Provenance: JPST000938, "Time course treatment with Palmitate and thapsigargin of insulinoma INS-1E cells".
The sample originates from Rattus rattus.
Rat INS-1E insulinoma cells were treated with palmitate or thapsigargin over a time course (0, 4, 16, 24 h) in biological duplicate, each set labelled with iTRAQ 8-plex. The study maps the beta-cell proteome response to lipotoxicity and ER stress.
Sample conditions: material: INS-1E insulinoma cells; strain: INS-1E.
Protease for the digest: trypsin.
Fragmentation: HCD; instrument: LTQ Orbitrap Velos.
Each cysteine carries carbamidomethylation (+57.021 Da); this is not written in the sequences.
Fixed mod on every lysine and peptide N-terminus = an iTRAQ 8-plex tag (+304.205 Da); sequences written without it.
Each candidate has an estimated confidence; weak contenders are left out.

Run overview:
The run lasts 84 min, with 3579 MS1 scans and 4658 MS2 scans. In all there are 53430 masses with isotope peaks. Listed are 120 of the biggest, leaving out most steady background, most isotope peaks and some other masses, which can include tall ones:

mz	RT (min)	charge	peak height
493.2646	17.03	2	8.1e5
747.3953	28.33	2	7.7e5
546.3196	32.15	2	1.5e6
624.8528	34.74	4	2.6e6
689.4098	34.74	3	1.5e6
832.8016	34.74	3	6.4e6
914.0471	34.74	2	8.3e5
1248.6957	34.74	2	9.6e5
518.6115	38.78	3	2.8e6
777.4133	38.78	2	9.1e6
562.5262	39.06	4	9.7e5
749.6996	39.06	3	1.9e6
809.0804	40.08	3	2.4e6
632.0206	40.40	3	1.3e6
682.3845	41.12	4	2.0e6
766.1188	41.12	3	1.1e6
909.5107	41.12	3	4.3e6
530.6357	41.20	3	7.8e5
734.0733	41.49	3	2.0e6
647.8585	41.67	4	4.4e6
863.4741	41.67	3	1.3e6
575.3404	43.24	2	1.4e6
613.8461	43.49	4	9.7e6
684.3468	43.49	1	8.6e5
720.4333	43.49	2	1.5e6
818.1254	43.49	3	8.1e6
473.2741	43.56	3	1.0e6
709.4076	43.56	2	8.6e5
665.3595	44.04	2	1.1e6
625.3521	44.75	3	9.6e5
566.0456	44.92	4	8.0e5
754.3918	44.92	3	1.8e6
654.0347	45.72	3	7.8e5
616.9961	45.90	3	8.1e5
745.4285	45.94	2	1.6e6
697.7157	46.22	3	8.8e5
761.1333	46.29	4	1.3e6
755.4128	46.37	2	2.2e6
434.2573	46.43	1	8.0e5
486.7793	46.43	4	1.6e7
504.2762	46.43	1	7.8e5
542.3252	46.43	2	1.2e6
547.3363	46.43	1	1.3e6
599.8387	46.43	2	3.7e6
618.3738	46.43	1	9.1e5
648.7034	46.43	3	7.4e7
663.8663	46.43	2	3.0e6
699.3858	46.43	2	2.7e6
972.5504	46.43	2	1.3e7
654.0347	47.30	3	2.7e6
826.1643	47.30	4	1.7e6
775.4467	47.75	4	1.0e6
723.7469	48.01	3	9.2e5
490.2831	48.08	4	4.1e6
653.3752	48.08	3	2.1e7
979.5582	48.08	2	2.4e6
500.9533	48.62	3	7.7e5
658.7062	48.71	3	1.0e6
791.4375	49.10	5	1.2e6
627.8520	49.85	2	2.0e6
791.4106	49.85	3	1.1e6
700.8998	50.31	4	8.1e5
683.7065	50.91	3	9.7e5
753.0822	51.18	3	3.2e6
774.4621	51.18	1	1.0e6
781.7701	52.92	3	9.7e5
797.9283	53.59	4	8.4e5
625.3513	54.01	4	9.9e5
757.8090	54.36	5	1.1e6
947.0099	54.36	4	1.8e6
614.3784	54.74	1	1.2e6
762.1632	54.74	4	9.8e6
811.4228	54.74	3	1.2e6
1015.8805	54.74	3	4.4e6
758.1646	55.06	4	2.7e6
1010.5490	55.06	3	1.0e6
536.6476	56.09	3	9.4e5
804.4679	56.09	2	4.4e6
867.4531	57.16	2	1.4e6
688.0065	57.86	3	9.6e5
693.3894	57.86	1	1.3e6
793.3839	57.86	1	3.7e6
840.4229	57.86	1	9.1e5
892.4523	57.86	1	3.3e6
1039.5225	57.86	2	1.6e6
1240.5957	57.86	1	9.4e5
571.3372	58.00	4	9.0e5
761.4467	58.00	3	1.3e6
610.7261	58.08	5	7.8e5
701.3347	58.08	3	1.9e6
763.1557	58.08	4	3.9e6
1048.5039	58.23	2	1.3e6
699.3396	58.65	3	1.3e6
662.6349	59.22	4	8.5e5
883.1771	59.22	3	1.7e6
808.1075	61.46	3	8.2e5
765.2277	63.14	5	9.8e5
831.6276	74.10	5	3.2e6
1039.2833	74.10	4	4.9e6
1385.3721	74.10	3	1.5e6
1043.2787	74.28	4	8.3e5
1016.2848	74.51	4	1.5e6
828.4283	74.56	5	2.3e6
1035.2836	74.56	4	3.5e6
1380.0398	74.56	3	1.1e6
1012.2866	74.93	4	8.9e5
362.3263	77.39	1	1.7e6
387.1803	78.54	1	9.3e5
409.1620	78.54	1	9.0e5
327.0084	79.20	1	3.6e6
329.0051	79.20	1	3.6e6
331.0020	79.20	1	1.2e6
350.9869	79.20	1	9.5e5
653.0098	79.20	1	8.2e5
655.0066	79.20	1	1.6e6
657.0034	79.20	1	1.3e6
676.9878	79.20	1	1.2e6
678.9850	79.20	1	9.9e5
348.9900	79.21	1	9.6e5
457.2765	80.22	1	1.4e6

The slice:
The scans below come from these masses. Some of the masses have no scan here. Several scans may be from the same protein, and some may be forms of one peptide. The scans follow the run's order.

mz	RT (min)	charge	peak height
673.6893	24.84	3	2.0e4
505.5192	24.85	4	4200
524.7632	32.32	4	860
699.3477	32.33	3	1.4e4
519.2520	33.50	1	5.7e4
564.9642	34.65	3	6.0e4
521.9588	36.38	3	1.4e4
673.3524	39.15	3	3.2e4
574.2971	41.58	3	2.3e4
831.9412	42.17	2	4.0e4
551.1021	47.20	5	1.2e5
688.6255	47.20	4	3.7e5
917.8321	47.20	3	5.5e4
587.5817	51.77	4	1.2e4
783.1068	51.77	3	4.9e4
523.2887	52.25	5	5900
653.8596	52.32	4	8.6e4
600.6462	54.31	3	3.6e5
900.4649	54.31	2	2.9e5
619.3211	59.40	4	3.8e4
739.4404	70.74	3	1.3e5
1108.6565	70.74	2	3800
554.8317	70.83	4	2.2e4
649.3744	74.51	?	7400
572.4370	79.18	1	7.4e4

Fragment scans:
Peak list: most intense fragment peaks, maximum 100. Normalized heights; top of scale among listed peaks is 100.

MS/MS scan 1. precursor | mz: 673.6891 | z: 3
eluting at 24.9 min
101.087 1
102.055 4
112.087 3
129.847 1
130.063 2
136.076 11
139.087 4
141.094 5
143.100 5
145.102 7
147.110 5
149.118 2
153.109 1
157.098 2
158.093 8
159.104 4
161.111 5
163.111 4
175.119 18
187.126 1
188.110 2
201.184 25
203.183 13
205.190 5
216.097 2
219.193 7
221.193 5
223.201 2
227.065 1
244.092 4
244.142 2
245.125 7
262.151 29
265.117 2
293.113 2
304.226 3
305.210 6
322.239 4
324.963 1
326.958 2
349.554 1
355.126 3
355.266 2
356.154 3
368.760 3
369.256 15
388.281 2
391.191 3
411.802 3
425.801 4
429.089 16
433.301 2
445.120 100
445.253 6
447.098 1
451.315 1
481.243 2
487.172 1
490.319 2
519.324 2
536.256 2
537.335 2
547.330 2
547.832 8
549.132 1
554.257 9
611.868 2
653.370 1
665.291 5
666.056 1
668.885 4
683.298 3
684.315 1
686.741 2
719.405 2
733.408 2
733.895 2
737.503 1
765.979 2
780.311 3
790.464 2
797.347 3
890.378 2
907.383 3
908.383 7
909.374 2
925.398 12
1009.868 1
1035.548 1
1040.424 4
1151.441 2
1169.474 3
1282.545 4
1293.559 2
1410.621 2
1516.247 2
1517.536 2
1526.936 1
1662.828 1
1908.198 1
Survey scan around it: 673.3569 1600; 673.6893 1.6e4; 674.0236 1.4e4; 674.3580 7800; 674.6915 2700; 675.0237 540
Candidate peptides:
1. KLEDQNEYESR	very high, 99%
Annotation: Imm-E at 102.06, Imm-R-NH3 at 112.09, Imm-Y at 136.08, y1-NH3 at 158.09, y1 at 175.12, y2-H2O at 244.14, y2-NH3 at 245.13, y2 at 262.15, intact tag at 305.21, b1²⁺ at 369.26, y3 at 391.19, b2²⁺ at 425.80, internal EDQN at 487.17, b3²⁺ at 490.32, y4-H2O at 536.26, b4²⁺ at 547.83, y4 at 554.26, b5²⁺ at 611.87, y5-H2O at 665.29, b6²⁺ at 668.89, y5 at 683.30, b7²⁺ at 733.41, b1 at 737.50, y6-NH3 at 780.31, y6 at 797.35, y7-H2O at 907.38, y7-NH3 at 908.38, y7-NH3 M+1 at 909.37, y7 at 925.40, y8 at 1040.42, y9-H2O at 1151.44, y9 at 1169.47, y10 at 1282.55

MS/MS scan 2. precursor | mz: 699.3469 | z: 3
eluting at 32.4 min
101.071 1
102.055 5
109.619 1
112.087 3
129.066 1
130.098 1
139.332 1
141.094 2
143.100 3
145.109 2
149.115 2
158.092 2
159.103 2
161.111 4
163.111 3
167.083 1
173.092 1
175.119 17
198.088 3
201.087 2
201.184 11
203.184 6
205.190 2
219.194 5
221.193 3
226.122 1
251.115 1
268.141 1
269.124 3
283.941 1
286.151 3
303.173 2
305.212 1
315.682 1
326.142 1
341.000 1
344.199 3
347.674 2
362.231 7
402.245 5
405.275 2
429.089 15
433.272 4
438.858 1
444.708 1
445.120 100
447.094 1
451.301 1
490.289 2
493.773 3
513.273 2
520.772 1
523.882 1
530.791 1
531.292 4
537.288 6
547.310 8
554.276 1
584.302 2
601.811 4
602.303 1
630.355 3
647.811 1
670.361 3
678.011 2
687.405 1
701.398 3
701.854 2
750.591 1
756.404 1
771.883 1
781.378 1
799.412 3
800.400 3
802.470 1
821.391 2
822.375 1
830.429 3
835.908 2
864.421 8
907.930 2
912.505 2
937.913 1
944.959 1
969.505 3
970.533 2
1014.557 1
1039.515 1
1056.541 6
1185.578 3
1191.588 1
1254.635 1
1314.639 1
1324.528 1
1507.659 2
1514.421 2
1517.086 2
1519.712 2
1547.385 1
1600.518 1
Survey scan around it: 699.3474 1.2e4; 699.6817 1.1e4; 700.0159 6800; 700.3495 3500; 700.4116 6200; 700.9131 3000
Candidate peptides:
1. GAGGM(ox)AEESGLEREVQR	very high, 99%
Annotation: Imm-Q at 101.07, Imm-E at 102.06, Imm-R-NH3 at 112.09, y1-NH3 at 158.09, y1 at 175.12, y2-NH3 at 286.15, y2 at 303.17, intact tag at 305.21, y5²⁺ at 344.20, b1 at 362.23, y3 at 402.25, a2 at 405.28, b2 at 433.27, b3 at 490.29, y8²⁺ at 493.77, y4-H2O at 513.27, y4 at 531.29, y9²⁺ at 537.29, b4 at 547.31, y10²⁺ at 601.81, y10²⁺ M+1 at 602.30, b5-CH4SO at 630.36, y5-NH3 at 670.36, prec-CH4SO³⁺ at 678.01, y5 at 687.41, b6-CH4SO at 701.40, y12²⁺ at 701.85, y6-NH3 at 799.41, b7-CH4SO at 830.43, y7-NH3 at 912.51, y8-NH3 at 969.51, y9-NH3 at 1056.54, y10-NH3 at 1185.58, y11-NH3 at 1314.64

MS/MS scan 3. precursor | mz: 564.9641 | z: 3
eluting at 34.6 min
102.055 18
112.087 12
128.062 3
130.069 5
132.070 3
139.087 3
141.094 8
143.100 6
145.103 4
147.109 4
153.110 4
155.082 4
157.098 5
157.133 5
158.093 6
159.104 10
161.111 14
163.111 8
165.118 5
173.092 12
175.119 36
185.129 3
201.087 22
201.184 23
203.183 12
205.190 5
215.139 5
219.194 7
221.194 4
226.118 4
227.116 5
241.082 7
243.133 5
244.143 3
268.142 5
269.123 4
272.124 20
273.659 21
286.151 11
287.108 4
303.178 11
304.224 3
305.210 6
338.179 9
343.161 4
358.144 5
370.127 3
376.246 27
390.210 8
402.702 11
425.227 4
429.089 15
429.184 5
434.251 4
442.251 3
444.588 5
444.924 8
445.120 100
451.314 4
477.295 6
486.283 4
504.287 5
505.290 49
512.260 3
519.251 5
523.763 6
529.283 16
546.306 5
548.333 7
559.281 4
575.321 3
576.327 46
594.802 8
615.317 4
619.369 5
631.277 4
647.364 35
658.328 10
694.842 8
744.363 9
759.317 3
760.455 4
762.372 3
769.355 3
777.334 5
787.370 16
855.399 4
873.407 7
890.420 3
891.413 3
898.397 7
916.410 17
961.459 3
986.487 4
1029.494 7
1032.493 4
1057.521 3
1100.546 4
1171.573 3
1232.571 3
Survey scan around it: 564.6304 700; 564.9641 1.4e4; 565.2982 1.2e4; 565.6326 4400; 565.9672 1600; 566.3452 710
Candidate peptides:
1. AEAALEEESRQR	very high, 99%
Annotation: Imm-E at 102.06, Imm-R-NH3 at 112.09, internal AL-CO at 157.13, y1-NH3 at 158.09, internal EA-CO at 173.09, y1 at 175.12, internal AL at 185.13, internal EA at 201.09, internal LE-CO at 215.14, internal LE at 243.13, internal SR at 244.14, internal EAA at 272.12, y4²⁺ at 273.66, y2-NH3 at 286.15, y2 at 303.18, intact tag at 305.21, y5²⁺ at 338.18, b1 at 376.25, y6²⁺ at 402.70, y3-NH3 at 442.25, a2 at 477.30, b2 at 505.29, y8²⁺ at 523.76, y4-NH3 at 529.28, y4 at 546.31, a3 at 548.33, y9²⁺ at 559.28, b3 at 576.33, y10²⁺ at 594.80, a4 at 619.37, b4 at 647.36, y5-NH3 at 658.33, b5 at 760.46, y6-NH3 at 787.37, y7-NH3 at 916.41, y8-NH3 at 1029.49, y9-NH3 at 1100.55, y10-NH3 at 1171.57

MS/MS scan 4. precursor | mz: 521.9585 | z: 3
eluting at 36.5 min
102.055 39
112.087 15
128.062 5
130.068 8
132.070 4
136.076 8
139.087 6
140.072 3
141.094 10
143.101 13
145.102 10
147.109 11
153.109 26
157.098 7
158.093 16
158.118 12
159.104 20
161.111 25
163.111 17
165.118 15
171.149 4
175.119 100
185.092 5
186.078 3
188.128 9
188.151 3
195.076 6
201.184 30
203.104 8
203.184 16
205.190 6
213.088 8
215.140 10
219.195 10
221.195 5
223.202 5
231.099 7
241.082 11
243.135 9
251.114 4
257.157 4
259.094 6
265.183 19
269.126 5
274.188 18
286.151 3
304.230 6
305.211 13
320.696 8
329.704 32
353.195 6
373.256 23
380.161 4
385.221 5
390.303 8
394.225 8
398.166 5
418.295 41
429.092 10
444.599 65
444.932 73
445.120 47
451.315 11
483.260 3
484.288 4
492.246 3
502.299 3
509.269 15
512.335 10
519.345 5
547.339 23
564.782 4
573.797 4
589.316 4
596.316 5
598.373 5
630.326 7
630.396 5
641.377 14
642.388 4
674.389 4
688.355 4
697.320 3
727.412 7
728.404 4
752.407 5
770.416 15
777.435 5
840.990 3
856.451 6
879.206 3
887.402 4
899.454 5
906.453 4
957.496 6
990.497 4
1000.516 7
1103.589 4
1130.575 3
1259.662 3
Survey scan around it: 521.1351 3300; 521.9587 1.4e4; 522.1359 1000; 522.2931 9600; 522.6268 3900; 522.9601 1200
Candidate peptides:
1. LETEEERVVR	very high, 99%
Annotation: Imm-E at 102.06, Imm-R-NH3 at 112.09, y1-NH3 at 158.09, y1 at 175.12, y2-NH3 at 257.16, y4²⁺ at 265.18, y2 at 274.19, intact tag at 305.21, y5-H2O²⁺ at 320.70, y5²⁺ at 329.70, y3 at 373.26, y6-H2O²⁺ at 385.22, a1 at 390.30, y6²⁺ at 394.23, b1 at 418.30, internal ERVV at 484.29, y8²⁺ at 509.27, y4-NH3 at 512.34, a2 at 519.35, b2 at 547.34, y9-H2O²⁺ at 564.78, y9²⁺ at 573.80, b7²⁺ at 596.32, y5-NH3 at 641.38, y5-NH3 M+1 at 642.39, y6-NH3 at 770.42, b4 at 777.44, y7-NH3 at 899.45, y8-NH3 at 1000.52

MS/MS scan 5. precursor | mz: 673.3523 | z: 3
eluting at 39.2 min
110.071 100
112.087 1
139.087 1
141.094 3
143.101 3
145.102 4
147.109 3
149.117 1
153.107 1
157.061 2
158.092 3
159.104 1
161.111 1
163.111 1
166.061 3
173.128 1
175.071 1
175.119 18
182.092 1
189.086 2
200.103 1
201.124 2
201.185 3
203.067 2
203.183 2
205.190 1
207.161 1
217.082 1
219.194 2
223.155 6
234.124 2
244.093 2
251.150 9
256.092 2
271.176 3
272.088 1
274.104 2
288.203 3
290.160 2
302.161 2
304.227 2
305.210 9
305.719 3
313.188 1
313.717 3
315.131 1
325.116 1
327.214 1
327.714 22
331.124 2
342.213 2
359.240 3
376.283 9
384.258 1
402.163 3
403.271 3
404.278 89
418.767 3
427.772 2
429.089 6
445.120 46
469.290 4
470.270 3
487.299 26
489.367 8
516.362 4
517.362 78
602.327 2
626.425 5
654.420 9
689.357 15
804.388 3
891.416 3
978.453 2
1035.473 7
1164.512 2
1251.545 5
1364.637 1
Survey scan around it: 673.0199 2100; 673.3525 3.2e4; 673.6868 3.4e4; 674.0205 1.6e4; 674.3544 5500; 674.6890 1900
Candidate peptides:
1. VIHLSEGSSDSDQAIR	very high, 99%
Annotation: Imm-H at 110.07, Imm-R-NH3 at 112.09, internal SS-H2O at 157.06, y1-NH3 at 158.09, internal LS-CO at 173.13, internal SS at 175.07, y1 at 175.12, internal SE-CO at 189.09, internal QA at 200.10, internal LS at 201.12, internal SD at 203.07, internal SE at 217.08, internal IH-CO at 223.16, internal DQ at 244.09, internal IH at 251.15, internal SEG-H2O at 256.09, y2-NH3 at 271.18, internal SEG at 274.10, y2 at 288.20, intact tag at 305.21, internal QAI at 313.19, internal DQA at 315.13, b3²⁺ at 327.71, internal SDQ at 331.12, y3-NH3 at 342.21, y3 at 359.24, a1 at 376.28, b4²⁺ at 384.26, internal SDQA at 402.16, b1 at 404.28, b5-H2O²⁺ at 418.77, b5²⁺ at 427.77, y4-H2O at 469.29, y4-NH3 at 470.27, y4 at 487.30, a2 at 489.37, b2 at 517.36, y5 at 602.33, a3 at 626.43, b3 at 654.42, y6 at 689.36, y7 at 804.39, y8 at 891.42, y9 at 978.45, y10 at 1035.47, y11 at 1164.51, y12 at 1251.55, y13 at 1364.64

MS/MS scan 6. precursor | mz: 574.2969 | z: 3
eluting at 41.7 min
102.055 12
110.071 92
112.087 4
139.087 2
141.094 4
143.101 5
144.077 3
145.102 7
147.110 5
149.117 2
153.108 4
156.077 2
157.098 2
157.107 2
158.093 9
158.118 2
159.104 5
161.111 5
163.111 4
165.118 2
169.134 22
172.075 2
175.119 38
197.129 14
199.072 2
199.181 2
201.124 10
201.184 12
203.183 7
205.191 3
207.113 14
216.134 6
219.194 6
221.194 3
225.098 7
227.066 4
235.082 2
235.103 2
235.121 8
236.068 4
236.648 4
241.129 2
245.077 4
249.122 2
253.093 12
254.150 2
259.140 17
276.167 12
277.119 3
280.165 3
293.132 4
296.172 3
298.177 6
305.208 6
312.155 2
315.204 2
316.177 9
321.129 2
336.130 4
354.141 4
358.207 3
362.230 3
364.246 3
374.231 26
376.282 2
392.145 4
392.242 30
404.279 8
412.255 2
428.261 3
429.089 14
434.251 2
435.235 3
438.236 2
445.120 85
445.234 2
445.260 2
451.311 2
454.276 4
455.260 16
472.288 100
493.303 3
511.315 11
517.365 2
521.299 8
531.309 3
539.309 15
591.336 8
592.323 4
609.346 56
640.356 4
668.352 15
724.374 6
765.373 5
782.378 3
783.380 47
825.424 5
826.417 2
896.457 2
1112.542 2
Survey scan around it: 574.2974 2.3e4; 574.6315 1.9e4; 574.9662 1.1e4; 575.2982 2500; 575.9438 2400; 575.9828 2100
Candidate peptides:
1. SFEDLTDHPVTR	very high, 99%
Annotation: Imm-E at 102.06, Imm-H at 110.07, Imm-R-NH3 at 112.09, y1-H2O at 157.11, y1-NH3 at 158.09, internal PV-CO at 169.13, y1 at 175.12, internal PV at 197.13, internal VT at 201.12, internal DH-CO at 225.10, internal ED-H2O at 227.07, internal HP at 235.12, y4²⁺ at 236.65, internal ED at 245.08, internal FE-CO at 249.12, internal DH at 253.09, y2-NH3 at 259.14, y2 at 276.17, internal FE at 277.12, internal PVT-H2O at 280.17, y5-H2O²⁺ at 296.17, internal PVT at 298.18, intact tag at 305.21, internal TDH-H2O at 336.13, internal TDH at 354.14, y3-NH3 at 358.21, a1 at 364.25, internal FED at 392.15, b1 at 392.24, internal HPVT at 435.24, y4-H2O at 454.28, y4-NH3 at 455.26, y4 at 472.29, a2 at 511.32, b2-H2O at 521.30, b2 at 539.31, y5-H2O at 591.34, y5-NH3 at 592.32, y5 at 609.35, a3 at 640.36, b3 at 668.35, y6 at 724.37, b4-H2O at 765.37, b4 at 783.38, y7 at 825.42, y7 M+1 at 826.42, b5 at 896.46, b7 at 1112.54

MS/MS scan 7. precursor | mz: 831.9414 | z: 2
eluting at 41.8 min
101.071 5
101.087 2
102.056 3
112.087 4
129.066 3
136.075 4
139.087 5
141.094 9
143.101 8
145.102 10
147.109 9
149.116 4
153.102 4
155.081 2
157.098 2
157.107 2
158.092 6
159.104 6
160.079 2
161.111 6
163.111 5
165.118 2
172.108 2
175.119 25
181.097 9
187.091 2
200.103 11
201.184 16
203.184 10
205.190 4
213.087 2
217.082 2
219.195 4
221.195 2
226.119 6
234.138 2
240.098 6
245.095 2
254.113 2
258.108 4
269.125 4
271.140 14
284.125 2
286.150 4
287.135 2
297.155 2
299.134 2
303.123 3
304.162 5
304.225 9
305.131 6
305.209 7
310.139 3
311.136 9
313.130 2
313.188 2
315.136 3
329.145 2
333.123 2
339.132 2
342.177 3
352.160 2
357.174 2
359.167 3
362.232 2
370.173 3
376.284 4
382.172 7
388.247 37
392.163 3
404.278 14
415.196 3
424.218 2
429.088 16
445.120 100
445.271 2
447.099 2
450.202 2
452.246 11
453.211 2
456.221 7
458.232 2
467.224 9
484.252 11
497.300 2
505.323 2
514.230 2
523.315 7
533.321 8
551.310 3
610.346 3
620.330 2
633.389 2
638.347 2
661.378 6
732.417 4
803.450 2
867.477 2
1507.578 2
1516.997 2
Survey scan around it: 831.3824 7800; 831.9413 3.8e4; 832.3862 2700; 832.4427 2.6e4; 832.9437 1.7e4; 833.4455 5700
Candidate peptides:
1. VEQAAQAIPM(ox)ER	high, 90%
Annotation: Imm-Q at 101.07, Imm-E at 102.06, Imm-R-NH3 at 112.09, y1-H2O at 157.11, y1-NH3 at 158.09, y1 at 175.12, y2-H2O at 286.15, y2-NH3 at 287.14, y2 at 304.16, intact tag at 305.21, a1 at 376.28, b1 at 404.28, y4-CH4SO at 484.25, a2 at 505.32, b2 at 533.32, a3 at 633.39, b3 at 661.38, b4 at 732.42, b5 at 803.45

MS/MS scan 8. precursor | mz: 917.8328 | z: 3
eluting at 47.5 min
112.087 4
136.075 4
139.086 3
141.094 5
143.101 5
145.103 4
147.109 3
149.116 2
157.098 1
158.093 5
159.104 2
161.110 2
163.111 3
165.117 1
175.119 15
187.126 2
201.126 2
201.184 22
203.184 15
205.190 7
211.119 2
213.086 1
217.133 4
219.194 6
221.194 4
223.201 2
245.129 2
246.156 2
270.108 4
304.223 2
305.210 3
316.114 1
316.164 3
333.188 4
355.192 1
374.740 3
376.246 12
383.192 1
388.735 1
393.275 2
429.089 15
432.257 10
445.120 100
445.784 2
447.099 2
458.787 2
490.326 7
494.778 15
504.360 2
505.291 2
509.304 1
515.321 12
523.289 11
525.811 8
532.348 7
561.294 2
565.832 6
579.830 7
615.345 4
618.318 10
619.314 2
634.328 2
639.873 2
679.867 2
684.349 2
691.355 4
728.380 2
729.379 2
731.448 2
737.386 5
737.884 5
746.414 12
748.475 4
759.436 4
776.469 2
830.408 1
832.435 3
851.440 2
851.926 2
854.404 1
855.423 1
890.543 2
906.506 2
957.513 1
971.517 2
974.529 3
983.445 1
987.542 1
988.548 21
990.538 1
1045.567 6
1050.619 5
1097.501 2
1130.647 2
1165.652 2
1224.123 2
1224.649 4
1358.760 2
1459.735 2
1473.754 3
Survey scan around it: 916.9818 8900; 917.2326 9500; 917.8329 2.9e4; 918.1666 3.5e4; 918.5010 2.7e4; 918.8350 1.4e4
Candidate peptides:
1. ARPFPDGLAEDIDKGEVSAR	very high, 99%
Annotation: Imm-R-NH3 at 112.09, y1-NH3 at 158.09, y1 at 175.12, y2 at 246.16, internal PDG at 270.11, intact tag at 305.21, internal AED at 316.11, y3-NH3 at 316.16, y3 at 333.19, b1 at 376.25, internal PDGL at 383.19, b4²⁺ at 388.74, y4 at 432.26, b6²⁺ at 494.78, a2 at 504.36, b2-NH3 at 515.32, b7²⁺ at 523.29, y7²⁺ at 525.81, b2 at 532.35, y5 at 561.29, b8²⁺ at 579.83, b9²⁺ at 615.35, y6 at 618.32, y6 M+1 at 619.31, y9²⁺ at 639.87, b10²⁺ at 679.87, b11-H2O²⁺ at 728.38, b11²⁺ at 737.39, b11²⁺ M+1 at 737.88, a4 at 748.48, b4-NH3 at 759.44, b4 at 776.47, b13²⁺ at 851.44, b6-NH3 at 971.52, b6 at 988.55, b7 at 1045.57, y7 at 1050.62, y8 at 1165.65, b10 at 1358.76, b11 at 1473.75

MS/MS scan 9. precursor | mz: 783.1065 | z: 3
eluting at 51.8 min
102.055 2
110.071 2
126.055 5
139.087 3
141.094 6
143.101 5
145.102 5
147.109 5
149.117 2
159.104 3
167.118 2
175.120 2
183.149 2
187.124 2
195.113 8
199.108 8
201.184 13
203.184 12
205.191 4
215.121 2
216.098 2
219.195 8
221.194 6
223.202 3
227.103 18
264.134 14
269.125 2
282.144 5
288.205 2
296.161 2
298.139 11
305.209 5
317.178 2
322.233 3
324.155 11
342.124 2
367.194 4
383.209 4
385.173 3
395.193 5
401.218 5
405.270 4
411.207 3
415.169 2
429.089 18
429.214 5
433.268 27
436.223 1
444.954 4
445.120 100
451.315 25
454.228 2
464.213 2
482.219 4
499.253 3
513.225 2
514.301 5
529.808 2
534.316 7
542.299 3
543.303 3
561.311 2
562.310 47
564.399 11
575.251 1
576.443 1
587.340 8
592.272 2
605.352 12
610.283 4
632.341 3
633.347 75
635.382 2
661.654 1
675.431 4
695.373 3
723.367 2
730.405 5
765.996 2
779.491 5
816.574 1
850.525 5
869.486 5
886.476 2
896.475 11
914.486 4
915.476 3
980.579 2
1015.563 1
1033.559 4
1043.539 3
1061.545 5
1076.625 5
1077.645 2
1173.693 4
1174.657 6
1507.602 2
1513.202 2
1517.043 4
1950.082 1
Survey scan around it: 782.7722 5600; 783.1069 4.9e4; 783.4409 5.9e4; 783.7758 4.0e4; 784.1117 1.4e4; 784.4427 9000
Candidate peptides:
1. QEAPPSFLPPEASQLK	very high, 99%
Annotation: Imm-E at 102.06, internal PP-CO at 167.12, internal PP at 195.11, internal PE-CO at 199.11, internal SQ at 216.10, internal PE at 227.10, internal PPS-H2O at 264.13, internal PPS at 282.14, internal EAP at 298.14, intact tag at 305.21, internal PPE at 324.16, internal PEAS at 385.17, internal EAPP at 395.19, a1 at 405.27, internal PPSF at 429.21, b1 at 433.27, y1 at 451.32, internal PPEAS at 482.22, internal PEASQ at 513.23, y7-H2O²⁺ at 529.81, a2 at 534.32, internal PPSFL at 542.30, b2 at 562.31, y2 at 564.40, y8²⁺ at 587.34, a3 at 605.35, internal PPEASQ at 610.28, b3 at 633.35, y3-NH3 at 675.43, b4 at 730.41, y4 at 779.49, y5 at 850.53, a6 at 886.48, b6-H2O at 896.48, b6 at 914.49, b6 M+1 at 915.48, a7 at 1033.56, b7-H2O at 1043.54, b7 at 1061.55, y7 at 1076.63, y7 M+1 at 1077.65

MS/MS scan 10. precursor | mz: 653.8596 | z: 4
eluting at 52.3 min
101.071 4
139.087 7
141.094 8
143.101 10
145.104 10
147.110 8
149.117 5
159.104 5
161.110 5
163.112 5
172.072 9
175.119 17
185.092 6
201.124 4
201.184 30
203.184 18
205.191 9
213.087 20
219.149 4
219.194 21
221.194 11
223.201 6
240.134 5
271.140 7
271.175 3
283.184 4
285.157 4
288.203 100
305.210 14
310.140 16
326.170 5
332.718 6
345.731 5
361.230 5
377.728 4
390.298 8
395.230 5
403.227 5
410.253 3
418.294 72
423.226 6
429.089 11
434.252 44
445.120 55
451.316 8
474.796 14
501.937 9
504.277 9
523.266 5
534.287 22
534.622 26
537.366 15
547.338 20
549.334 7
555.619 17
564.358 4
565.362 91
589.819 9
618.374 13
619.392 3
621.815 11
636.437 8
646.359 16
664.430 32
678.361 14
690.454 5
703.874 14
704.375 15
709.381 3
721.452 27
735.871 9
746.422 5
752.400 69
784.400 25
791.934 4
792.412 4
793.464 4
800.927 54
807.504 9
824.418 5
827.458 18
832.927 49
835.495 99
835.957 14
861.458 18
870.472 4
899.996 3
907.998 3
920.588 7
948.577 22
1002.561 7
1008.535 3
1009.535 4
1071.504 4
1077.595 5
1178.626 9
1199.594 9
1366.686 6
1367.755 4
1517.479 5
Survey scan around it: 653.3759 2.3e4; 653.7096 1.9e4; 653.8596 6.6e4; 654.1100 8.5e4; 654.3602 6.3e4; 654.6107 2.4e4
Candidate peptides:
1. LFVGNLPPDITEEEM(ox)RK	very high, 99%
Annotation: internal VGN at 271.14, internal GNL at 285.16, intact tag at 305.21, internal PPD at 310.14, internal PDI at 326.17, y3-CH4SO²⁺ at 345.73, y3²⁺ at 377.73, a1 at 390.30, b1 at 418.29, internal LPPD at 423.23, y1 at 451.32, y10³⁺ at 523.27, a2 at 537.37, y11³⁺ at 555.62, b2 at 565.36, y7-CH4SO²⁺ at 589.82, y7²⁺ at 621.82, a3 at 636.44, y8-CH4SO²⁺ at 646.36, b3 at 664.43, y8²⁺ at 678.36, y3-CH4SO at 690.45, y9-CH4SO²⁺ at 703.87, y9-CH4SO²⁺ M+1 at 704.38, b4 at 721.45, y9²⁺ at 735.87, y10-CH4SO²⁺ at 752.40, y10²⁺ at 784.40, y11-CH4SO²⁺ at 800.93, a5 at 807.50, y11²⁺ at 832.93, b5 at 835.50, a6 at 920.59, b6 at 948.58, y7-CH4SO at 1178.63

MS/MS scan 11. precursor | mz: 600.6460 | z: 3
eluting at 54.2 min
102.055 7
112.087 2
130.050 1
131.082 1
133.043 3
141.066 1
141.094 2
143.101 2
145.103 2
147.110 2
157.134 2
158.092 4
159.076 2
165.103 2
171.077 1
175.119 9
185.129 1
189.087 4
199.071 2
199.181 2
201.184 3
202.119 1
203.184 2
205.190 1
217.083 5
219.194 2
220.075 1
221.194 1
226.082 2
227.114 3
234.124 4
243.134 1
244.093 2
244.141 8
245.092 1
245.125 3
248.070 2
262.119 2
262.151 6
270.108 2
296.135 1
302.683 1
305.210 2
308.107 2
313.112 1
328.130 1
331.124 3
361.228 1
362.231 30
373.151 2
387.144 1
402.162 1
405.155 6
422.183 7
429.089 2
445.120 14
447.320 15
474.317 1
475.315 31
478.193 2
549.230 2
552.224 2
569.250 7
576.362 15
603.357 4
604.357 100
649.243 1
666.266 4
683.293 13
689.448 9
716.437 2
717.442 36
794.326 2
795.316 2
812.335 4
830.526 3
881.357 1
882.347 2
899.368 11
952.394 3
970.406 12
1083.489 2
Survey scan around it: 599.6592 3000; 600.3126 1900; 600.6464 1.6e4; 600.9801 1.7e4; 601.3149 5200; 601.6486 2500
Candidate peptides:
1. GLELIASENFCSR	very high, 99%
Annotation: Imm-E at 102.06, Imm-R-NH3 at 112.09, internal AS-CO at 131.08, Imm-C(cam) at 133.04, internal AS-H2O at 141.07, internal IA-CO at 157.13, y1-NH3 at 158.09, internal AS at 159.08, y1 at 175.12, internal IA at 185.13, internal SE-CO at 189.09, internal SE-H2O at 199.07, internal SE at 217.08, internal CS-CO at 220.08, internal EN-H2O at 226.08, internal NF-CO at 234.12, internal LE at 243.13, internal EN at 244.09, y2-H2O at 244.14, y2-NH3 at 245.13, internal CS at 248.07, internal NF at 262.12, y2 at 262.15, intact tag at 305.21, internal FC at 308.11, internal SEN-H2O at 313.11, internal SEN at 331.12, b1 at 362.23, internal ASEN at 402.16, y3-NH3 at 405.16, y3 at 422.18, a2 at 447.32, b2 at 475.32, internal SENF at 478.19, y4-NH3 at 552.22, y4 at 569.25, a3 at 576.36, b3 at 604.36, y5-NH3 at 666.27, y5 at 683.29, a4 at 689.45, b4 at 717.44, y6-H2O at 794.33, y6-NH3 at 795.32, y6 at 812.34, b5 at 830.53, y7-H2O at 881.36, y7-NH3 at 882.35, y7 at 899.37, y8-H2O at 952.39, y8 at 970.41, y9 at 1083.49

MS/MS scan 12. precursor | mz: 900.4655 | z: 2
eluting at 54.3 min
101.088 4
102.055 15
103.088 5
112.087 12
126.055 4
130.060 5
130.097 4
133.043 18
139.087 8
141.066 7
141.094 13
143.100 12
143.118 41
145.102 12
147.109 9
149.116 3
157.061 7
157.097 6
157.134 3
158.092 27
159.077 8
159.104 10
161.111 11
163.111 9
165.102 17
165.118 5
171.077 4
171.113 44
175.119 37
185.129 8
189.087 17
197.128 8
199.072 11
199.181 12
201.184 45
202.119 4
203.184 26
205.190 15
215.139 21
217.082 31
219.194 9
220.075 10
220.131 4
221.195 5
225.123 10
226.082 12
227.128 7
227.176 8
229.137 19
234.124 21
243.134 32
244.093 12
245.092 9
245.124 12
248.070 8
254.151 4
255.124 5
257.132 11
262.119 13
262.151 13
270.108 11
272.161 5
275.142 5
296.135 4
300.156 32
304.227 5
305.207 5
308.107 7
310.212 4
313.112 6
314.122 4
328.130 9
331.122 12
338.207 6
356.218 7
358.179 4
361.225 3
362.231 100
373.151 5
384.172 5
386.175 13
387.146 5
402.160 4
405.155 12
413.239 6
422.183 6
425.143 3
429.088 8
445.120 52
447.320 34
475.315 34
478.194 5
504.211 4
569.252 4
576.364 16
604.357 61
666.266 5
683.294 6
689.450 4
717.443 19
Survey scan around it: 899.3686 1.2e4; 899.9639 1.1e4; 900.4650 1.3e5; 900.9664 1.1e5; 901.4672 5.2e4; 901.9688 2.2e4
Same neutral mass as scan 11, at another charge and at about the same time. Shared peaks include that scan's b2, b3, b4, y1, y2, y3, y4 and y5.
Candidate peptides:
1. GLELIASENFCSR	very high, 99%
Annotation: Imm-E at 102.06, Imm-R-NH3 at 112.09, Imm-C(cam) at 133.04, y1-NH3 at 158.09, y1 at 175.12, y2-NH3 at 245.12, internal IAS-H2O at 254.15, y2 at 262.15, internal IAS at 272.16, intact tag at 305.21, internal SEN-H2O at 313.11, internal SEN at 331.12, internal LEL-H2O at 338.21, internal LEL at 356.22, b1 at 362.23, internal ASEN at 402.16, y3-NH3 at 405.16, y3 at 422.18, a2 at 447.32, b2 at 475.32, internal SENF at 478.19, y4 at 569.25, a3 at 576.36, b3 at 604.36, y5-NH3 at 666.27, y5 at 683.29, a4 at 689.45, b4 at 717.44

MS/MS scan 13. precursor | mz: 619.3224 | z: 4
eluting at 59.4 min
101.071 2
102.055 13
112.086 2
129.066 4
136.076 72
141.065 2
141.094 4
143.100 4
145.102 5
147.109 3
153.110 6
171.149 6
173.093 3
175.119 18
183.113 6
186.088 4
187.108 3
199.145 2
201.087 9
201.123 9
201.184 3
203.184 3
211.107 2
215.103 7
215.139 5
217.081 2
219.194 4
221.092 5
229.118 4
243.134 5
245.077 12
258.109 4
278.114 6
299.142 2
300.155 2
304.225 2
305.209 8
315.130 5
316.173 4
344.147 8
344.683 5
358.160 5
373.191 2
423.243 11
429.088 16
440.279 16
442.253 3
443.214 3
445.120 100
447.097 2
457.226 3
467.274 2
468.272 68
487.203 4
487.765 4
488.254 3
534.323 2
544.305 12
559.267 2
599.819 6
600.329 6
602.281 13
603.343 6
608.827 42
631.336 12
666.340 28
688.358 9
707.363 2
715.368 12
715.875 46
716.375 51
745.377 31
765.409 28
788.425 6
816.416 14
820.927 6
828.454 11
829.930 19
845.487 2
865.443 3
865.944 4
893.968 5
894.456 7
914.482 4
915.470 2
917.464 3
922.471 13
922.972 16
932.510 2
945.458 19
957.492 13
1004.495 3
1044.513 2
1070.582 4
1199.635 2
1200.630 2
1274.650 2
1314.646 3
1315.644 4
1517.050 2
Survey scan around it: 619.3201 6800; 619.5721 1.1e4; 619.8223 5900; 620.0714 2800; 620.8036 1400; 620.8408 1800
Candidate peptides:
1. YYGGAEVVDEIELLCQRR	very high, 99%
Annotation: Imm-Q at 101.07, Imm-E at 102.06, Imm-R-NH3 at 112.09, internal GA at 129.07, Imm-Y at 136.08, internal VV-CO at 171.15, internal AE-CO at 173.09, y1 at 175.12, internal GGA at 186.09, internal VD-CO at 187.11, internal VV at 199.15, internal AE at 201.09, internal EV-CO at 201.12, internal EV-H2O at 211.11, internal VD at 215.10, internal EI-CO at 215.14, internal DE-CO at 217.08, internal YG at 221.09, internal EV at 229.12, internal EI at 243.13, internal DE at 245.08, internal GAE at 258.11, internal YGG at 278.11, internal AEV at 300.16, intact tag at 305.21, internal GGAE at 315.13, internal VDE at 344.15, internal DEI at 358.16, y6²⁺ at 423.24, a1 at 440.28, y3-NH3 at 442.25, internal EVVD at 443.21, internal VDEI at 457.23, b1 at 468.27, internal DEIE at 487.20, y7²⁺ at 487.77, y8²⁺ at 544.31, y9-H2O²⁺ at 599.82, y9-H2O²⁺ M+1 at 600.33, y4-NH3 at 602.28, a2 at 603.34, y9²⁺ at 608.83, b2 at 631.34, y10²⁺ at 666.34, b3 at 688.36, y11-NH3²⁺ at 707.36, y5-NH3 at 715.37, y11²⁺ at 715.88, y11²⁺ M+1 at 716.38, b4 at 745.38, y12²⁺ at 765.41, a5 at 788.43, b5 at 816.42, y13-H2O²⁺ at 820.93, y6-NH3 at 828.45, y13²⁺ at 829.93, y6 at 845.49, y14²⁺ at 865.44, y14²⁺ M+1 at 865.94, y15²⁺ at 893.97, y15²⁺ M+1 at 894.46, a6 at 917.46, y16²⁺ at 922.47, y16²⁺ M+1 at 922.97, b6 at 945.46, y7-NH3 at 957.49, b7 at 1044.51, y8-NH3 at 1070.58, y9-NH3 at 1199.64, y9-NH3 M+1 at 1200.63, y10-NH3 at 1314.65, y10-NH3 M+1 at 1315.64

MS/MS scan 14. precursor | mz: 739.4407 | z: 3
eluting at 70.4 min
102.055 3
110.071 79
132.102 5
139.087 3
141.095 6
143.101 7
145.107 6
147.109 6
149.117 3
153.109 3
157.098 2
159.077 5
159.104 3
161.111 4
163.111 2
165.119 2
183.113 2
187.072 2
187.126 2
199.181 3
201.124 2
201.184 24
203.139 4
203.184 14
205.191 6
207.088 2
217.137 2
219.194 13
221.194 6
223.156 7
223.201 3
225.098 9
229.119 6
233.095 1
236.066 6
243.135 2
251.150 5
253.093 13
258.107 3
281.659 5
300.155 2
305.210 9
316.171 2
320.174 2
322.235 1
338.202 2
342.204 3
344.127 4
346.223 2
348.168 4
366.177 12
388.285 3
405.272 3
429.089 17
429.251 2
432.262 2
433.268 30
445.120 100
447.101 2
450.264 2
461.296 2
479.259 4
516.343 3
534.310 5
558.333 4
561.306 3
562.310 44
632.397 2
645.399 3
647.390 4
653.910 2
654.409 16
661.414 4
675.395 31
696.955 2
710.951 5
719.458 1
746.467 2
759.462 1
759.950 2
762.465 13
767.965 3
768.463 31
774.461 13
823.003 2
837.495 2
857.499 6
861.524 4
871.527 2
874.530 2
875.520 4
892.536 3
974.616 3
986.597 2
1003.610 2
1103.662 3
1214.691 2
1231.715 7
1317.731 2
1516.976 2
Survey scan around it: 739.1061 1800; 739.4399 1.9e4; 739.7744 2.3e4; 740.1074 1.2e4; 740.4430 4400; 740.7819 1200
Candidate peptides:
1. QELVTKIDHILDAL	very high, 99%
Annotation: Imm-E at 102.06, Imm-H at 110.07, y1 at 132.10, internal DA-CO at 159.08, internal VT-H2O at 183.11, internal DA at 187.07, internal VT at 201.12, y2 at 203.14, internal HI-CO at 223.16, internal DH-CO at 225.10, internal ID at 229.12, internal EL at 243.14, internal HI at 251.15, internal DH at 253.09, y3-H2O at 300.16, intact tag at 305.21, internal ELV at 342.20, internal IDH at 366.18, a1 at 405.27, b1 at 433.27, internal IDHI at 479.26, a2 at 534.31, b2 at 562.31, b6-H2O²⁺ at 645.40, a3 at 647.39, b6²⁺ at 654.41, internal KID at 661.41, b3 at 675.40, b7²⁺ at 710.95, a4 at 746.47, b8-H2O²⁺ at 759.46, b8-NH3²⁺ at 759.95, y11-H2O²⁺ at 762.47, b8²⁺ at 768.46, b4 at 774.46, b5-H2O at 857.50, b5 at 875.52, y13²⁺ at 892.54

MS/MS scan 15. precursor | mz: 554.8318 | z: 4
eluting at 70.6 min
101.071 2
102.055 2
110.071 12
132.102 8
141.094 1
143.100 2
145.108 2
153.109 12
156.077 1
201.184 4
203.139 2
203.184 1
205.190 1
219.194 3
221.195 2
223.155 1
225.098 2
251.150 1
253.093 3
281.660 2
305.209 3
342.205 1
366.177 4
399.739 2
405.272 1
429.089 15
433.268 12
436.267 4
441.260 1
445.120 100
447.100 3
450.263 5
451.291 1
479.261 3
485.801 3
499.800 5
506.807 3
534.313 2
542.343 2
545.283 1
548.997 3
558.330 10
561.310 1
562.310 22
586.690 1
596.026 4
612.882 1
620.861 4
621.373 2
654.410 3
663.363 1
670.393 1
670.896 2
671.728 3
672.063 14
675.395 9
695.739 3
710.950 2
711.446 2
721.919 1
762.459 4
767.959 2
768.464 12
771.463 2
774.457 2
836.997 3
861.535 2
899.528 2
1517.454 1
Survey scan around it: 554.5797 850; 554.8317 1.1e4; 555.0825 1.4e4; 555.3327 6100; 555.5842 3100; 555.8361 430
The same neutral mass as scan 14, at another charge and at about the same time. Shared peaks include scan 14's b2, b3, b4, b6²⁺, b7²⁺, b8²⁺, y1 and y2.
Candidate peptides:
1. QELVTKIDHILDAL	very high, 99%
Annotation: Imm-Q at 101.07, Imm-E at 102.06, Imm-H at 110.07, y1 at 132.10, y2 at 203.14, intact tag at 305.21, internal ELV at 342.21, internal IDH at 366.18, a1 at 405.27, b1 at 433.27, internal IDHI at 479.26, a2 at 534.31, b2-NH3 at 545.28, b9³⁺ at 558.33, b2 at 562.31, b10³⁺ at 596.03, b6²⁺ at 654.41, b12³⁺ at 672.06, b3 at 675.40, b13³⁺ at 695.74, b7²⁺ at 710.95, b7²⁺ M+1 at 711.45, y10²⁺ at 721.92, y11-H2O²⁺ at 762.46, b8²⁺ at 768.46, y11²⁺ at 771.46, b4 at 774.46, b9²⁺ at 837.00

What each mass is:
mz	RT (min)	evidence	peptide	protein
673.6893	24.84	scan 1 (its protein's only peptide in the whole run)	KLEDQNEYESR	Osbpl9 (rests on one peptide)
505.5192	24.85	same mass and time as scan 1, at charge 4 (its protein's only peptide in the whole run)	KLEDQNEYESR	Osbpl9 (rests on one peptide)
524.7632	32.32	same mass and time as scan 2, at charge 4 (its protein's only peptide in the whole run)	GAGGM(ox)AEESGLEREVQR	Fchsd1 (rests on one peptide)
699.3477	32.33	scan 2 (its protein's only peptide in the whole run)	GAGGM(ox)AEESGLEREVQR	Fchsd1 (rests on one peptide)
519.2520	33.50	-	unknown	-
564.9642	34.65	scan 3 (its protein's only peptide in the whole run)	AEAALEEESRQR	Smarce1 (rests on one peptide)
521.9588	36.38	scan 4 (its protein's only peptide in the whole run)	LETEEERVVR	Grk2 (rests on one peptide)
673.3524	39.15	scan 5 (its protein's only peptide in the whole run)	VIHLSEGSSDSDQAIR	Fam234a (rests on one peptide)
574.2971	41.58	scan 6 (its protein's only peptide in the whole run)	SFEDLTDHPVTR	Adam17 (rests on one peptide)
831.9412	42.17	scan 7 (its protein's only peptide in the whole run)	VEQAAQAIPM(ox)ER	Aplp1 (rests on one peptide)
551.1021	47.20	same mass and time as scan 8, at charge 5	ARPFPDGLAEDIDKGEVSAR	Eef2
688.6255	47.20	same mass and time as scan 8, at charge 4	ARPFPDGLAEDIDKGEVSAR	Eef2
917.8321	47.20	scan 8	ARPFPDGLAEDIDKGEVSAR	Eef2
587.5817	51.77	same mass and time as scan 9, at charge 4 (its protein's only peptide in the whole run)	QEAPPSFLPPEASQLK	Hnrnpul1 (rests on one peptide)
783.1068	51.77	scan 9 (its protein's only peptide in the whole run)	QEAPPSFLPPEASQLK	Hnrnpul1 (rests on one peptide)
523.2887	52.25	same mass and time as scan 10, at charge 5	LFVGNLPPDITEEEM(ox)RK	Nono
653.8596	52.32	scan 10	LFVGNLPPDITEEEM(ox)RK	Nono
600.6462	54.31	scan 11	GLELIASENFCSR	Shmt2
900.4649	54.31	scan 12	GLELIASENFCSR	Shmt2
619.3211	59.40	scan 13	YYGGAEVVDEIELLCQRR	Shmt2
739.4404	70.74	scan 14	QELVTKIDHILDAL	Rpn1
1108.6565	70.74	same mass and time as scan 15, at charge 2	QELVTKIDHILDAL	Rpn1
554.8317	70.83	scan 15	QELVTKIDHILDAL	Rpn1
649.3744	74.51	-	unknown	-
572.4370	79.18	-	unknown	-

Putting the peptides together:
- Scans 11, 12 and 13: 2 peptides of Serine hydroxymethyltransferase (Shmt2, A6HQW0, Rattus norvegicus). These scans cover residues 70-82 and 105-122 of its 521 residues.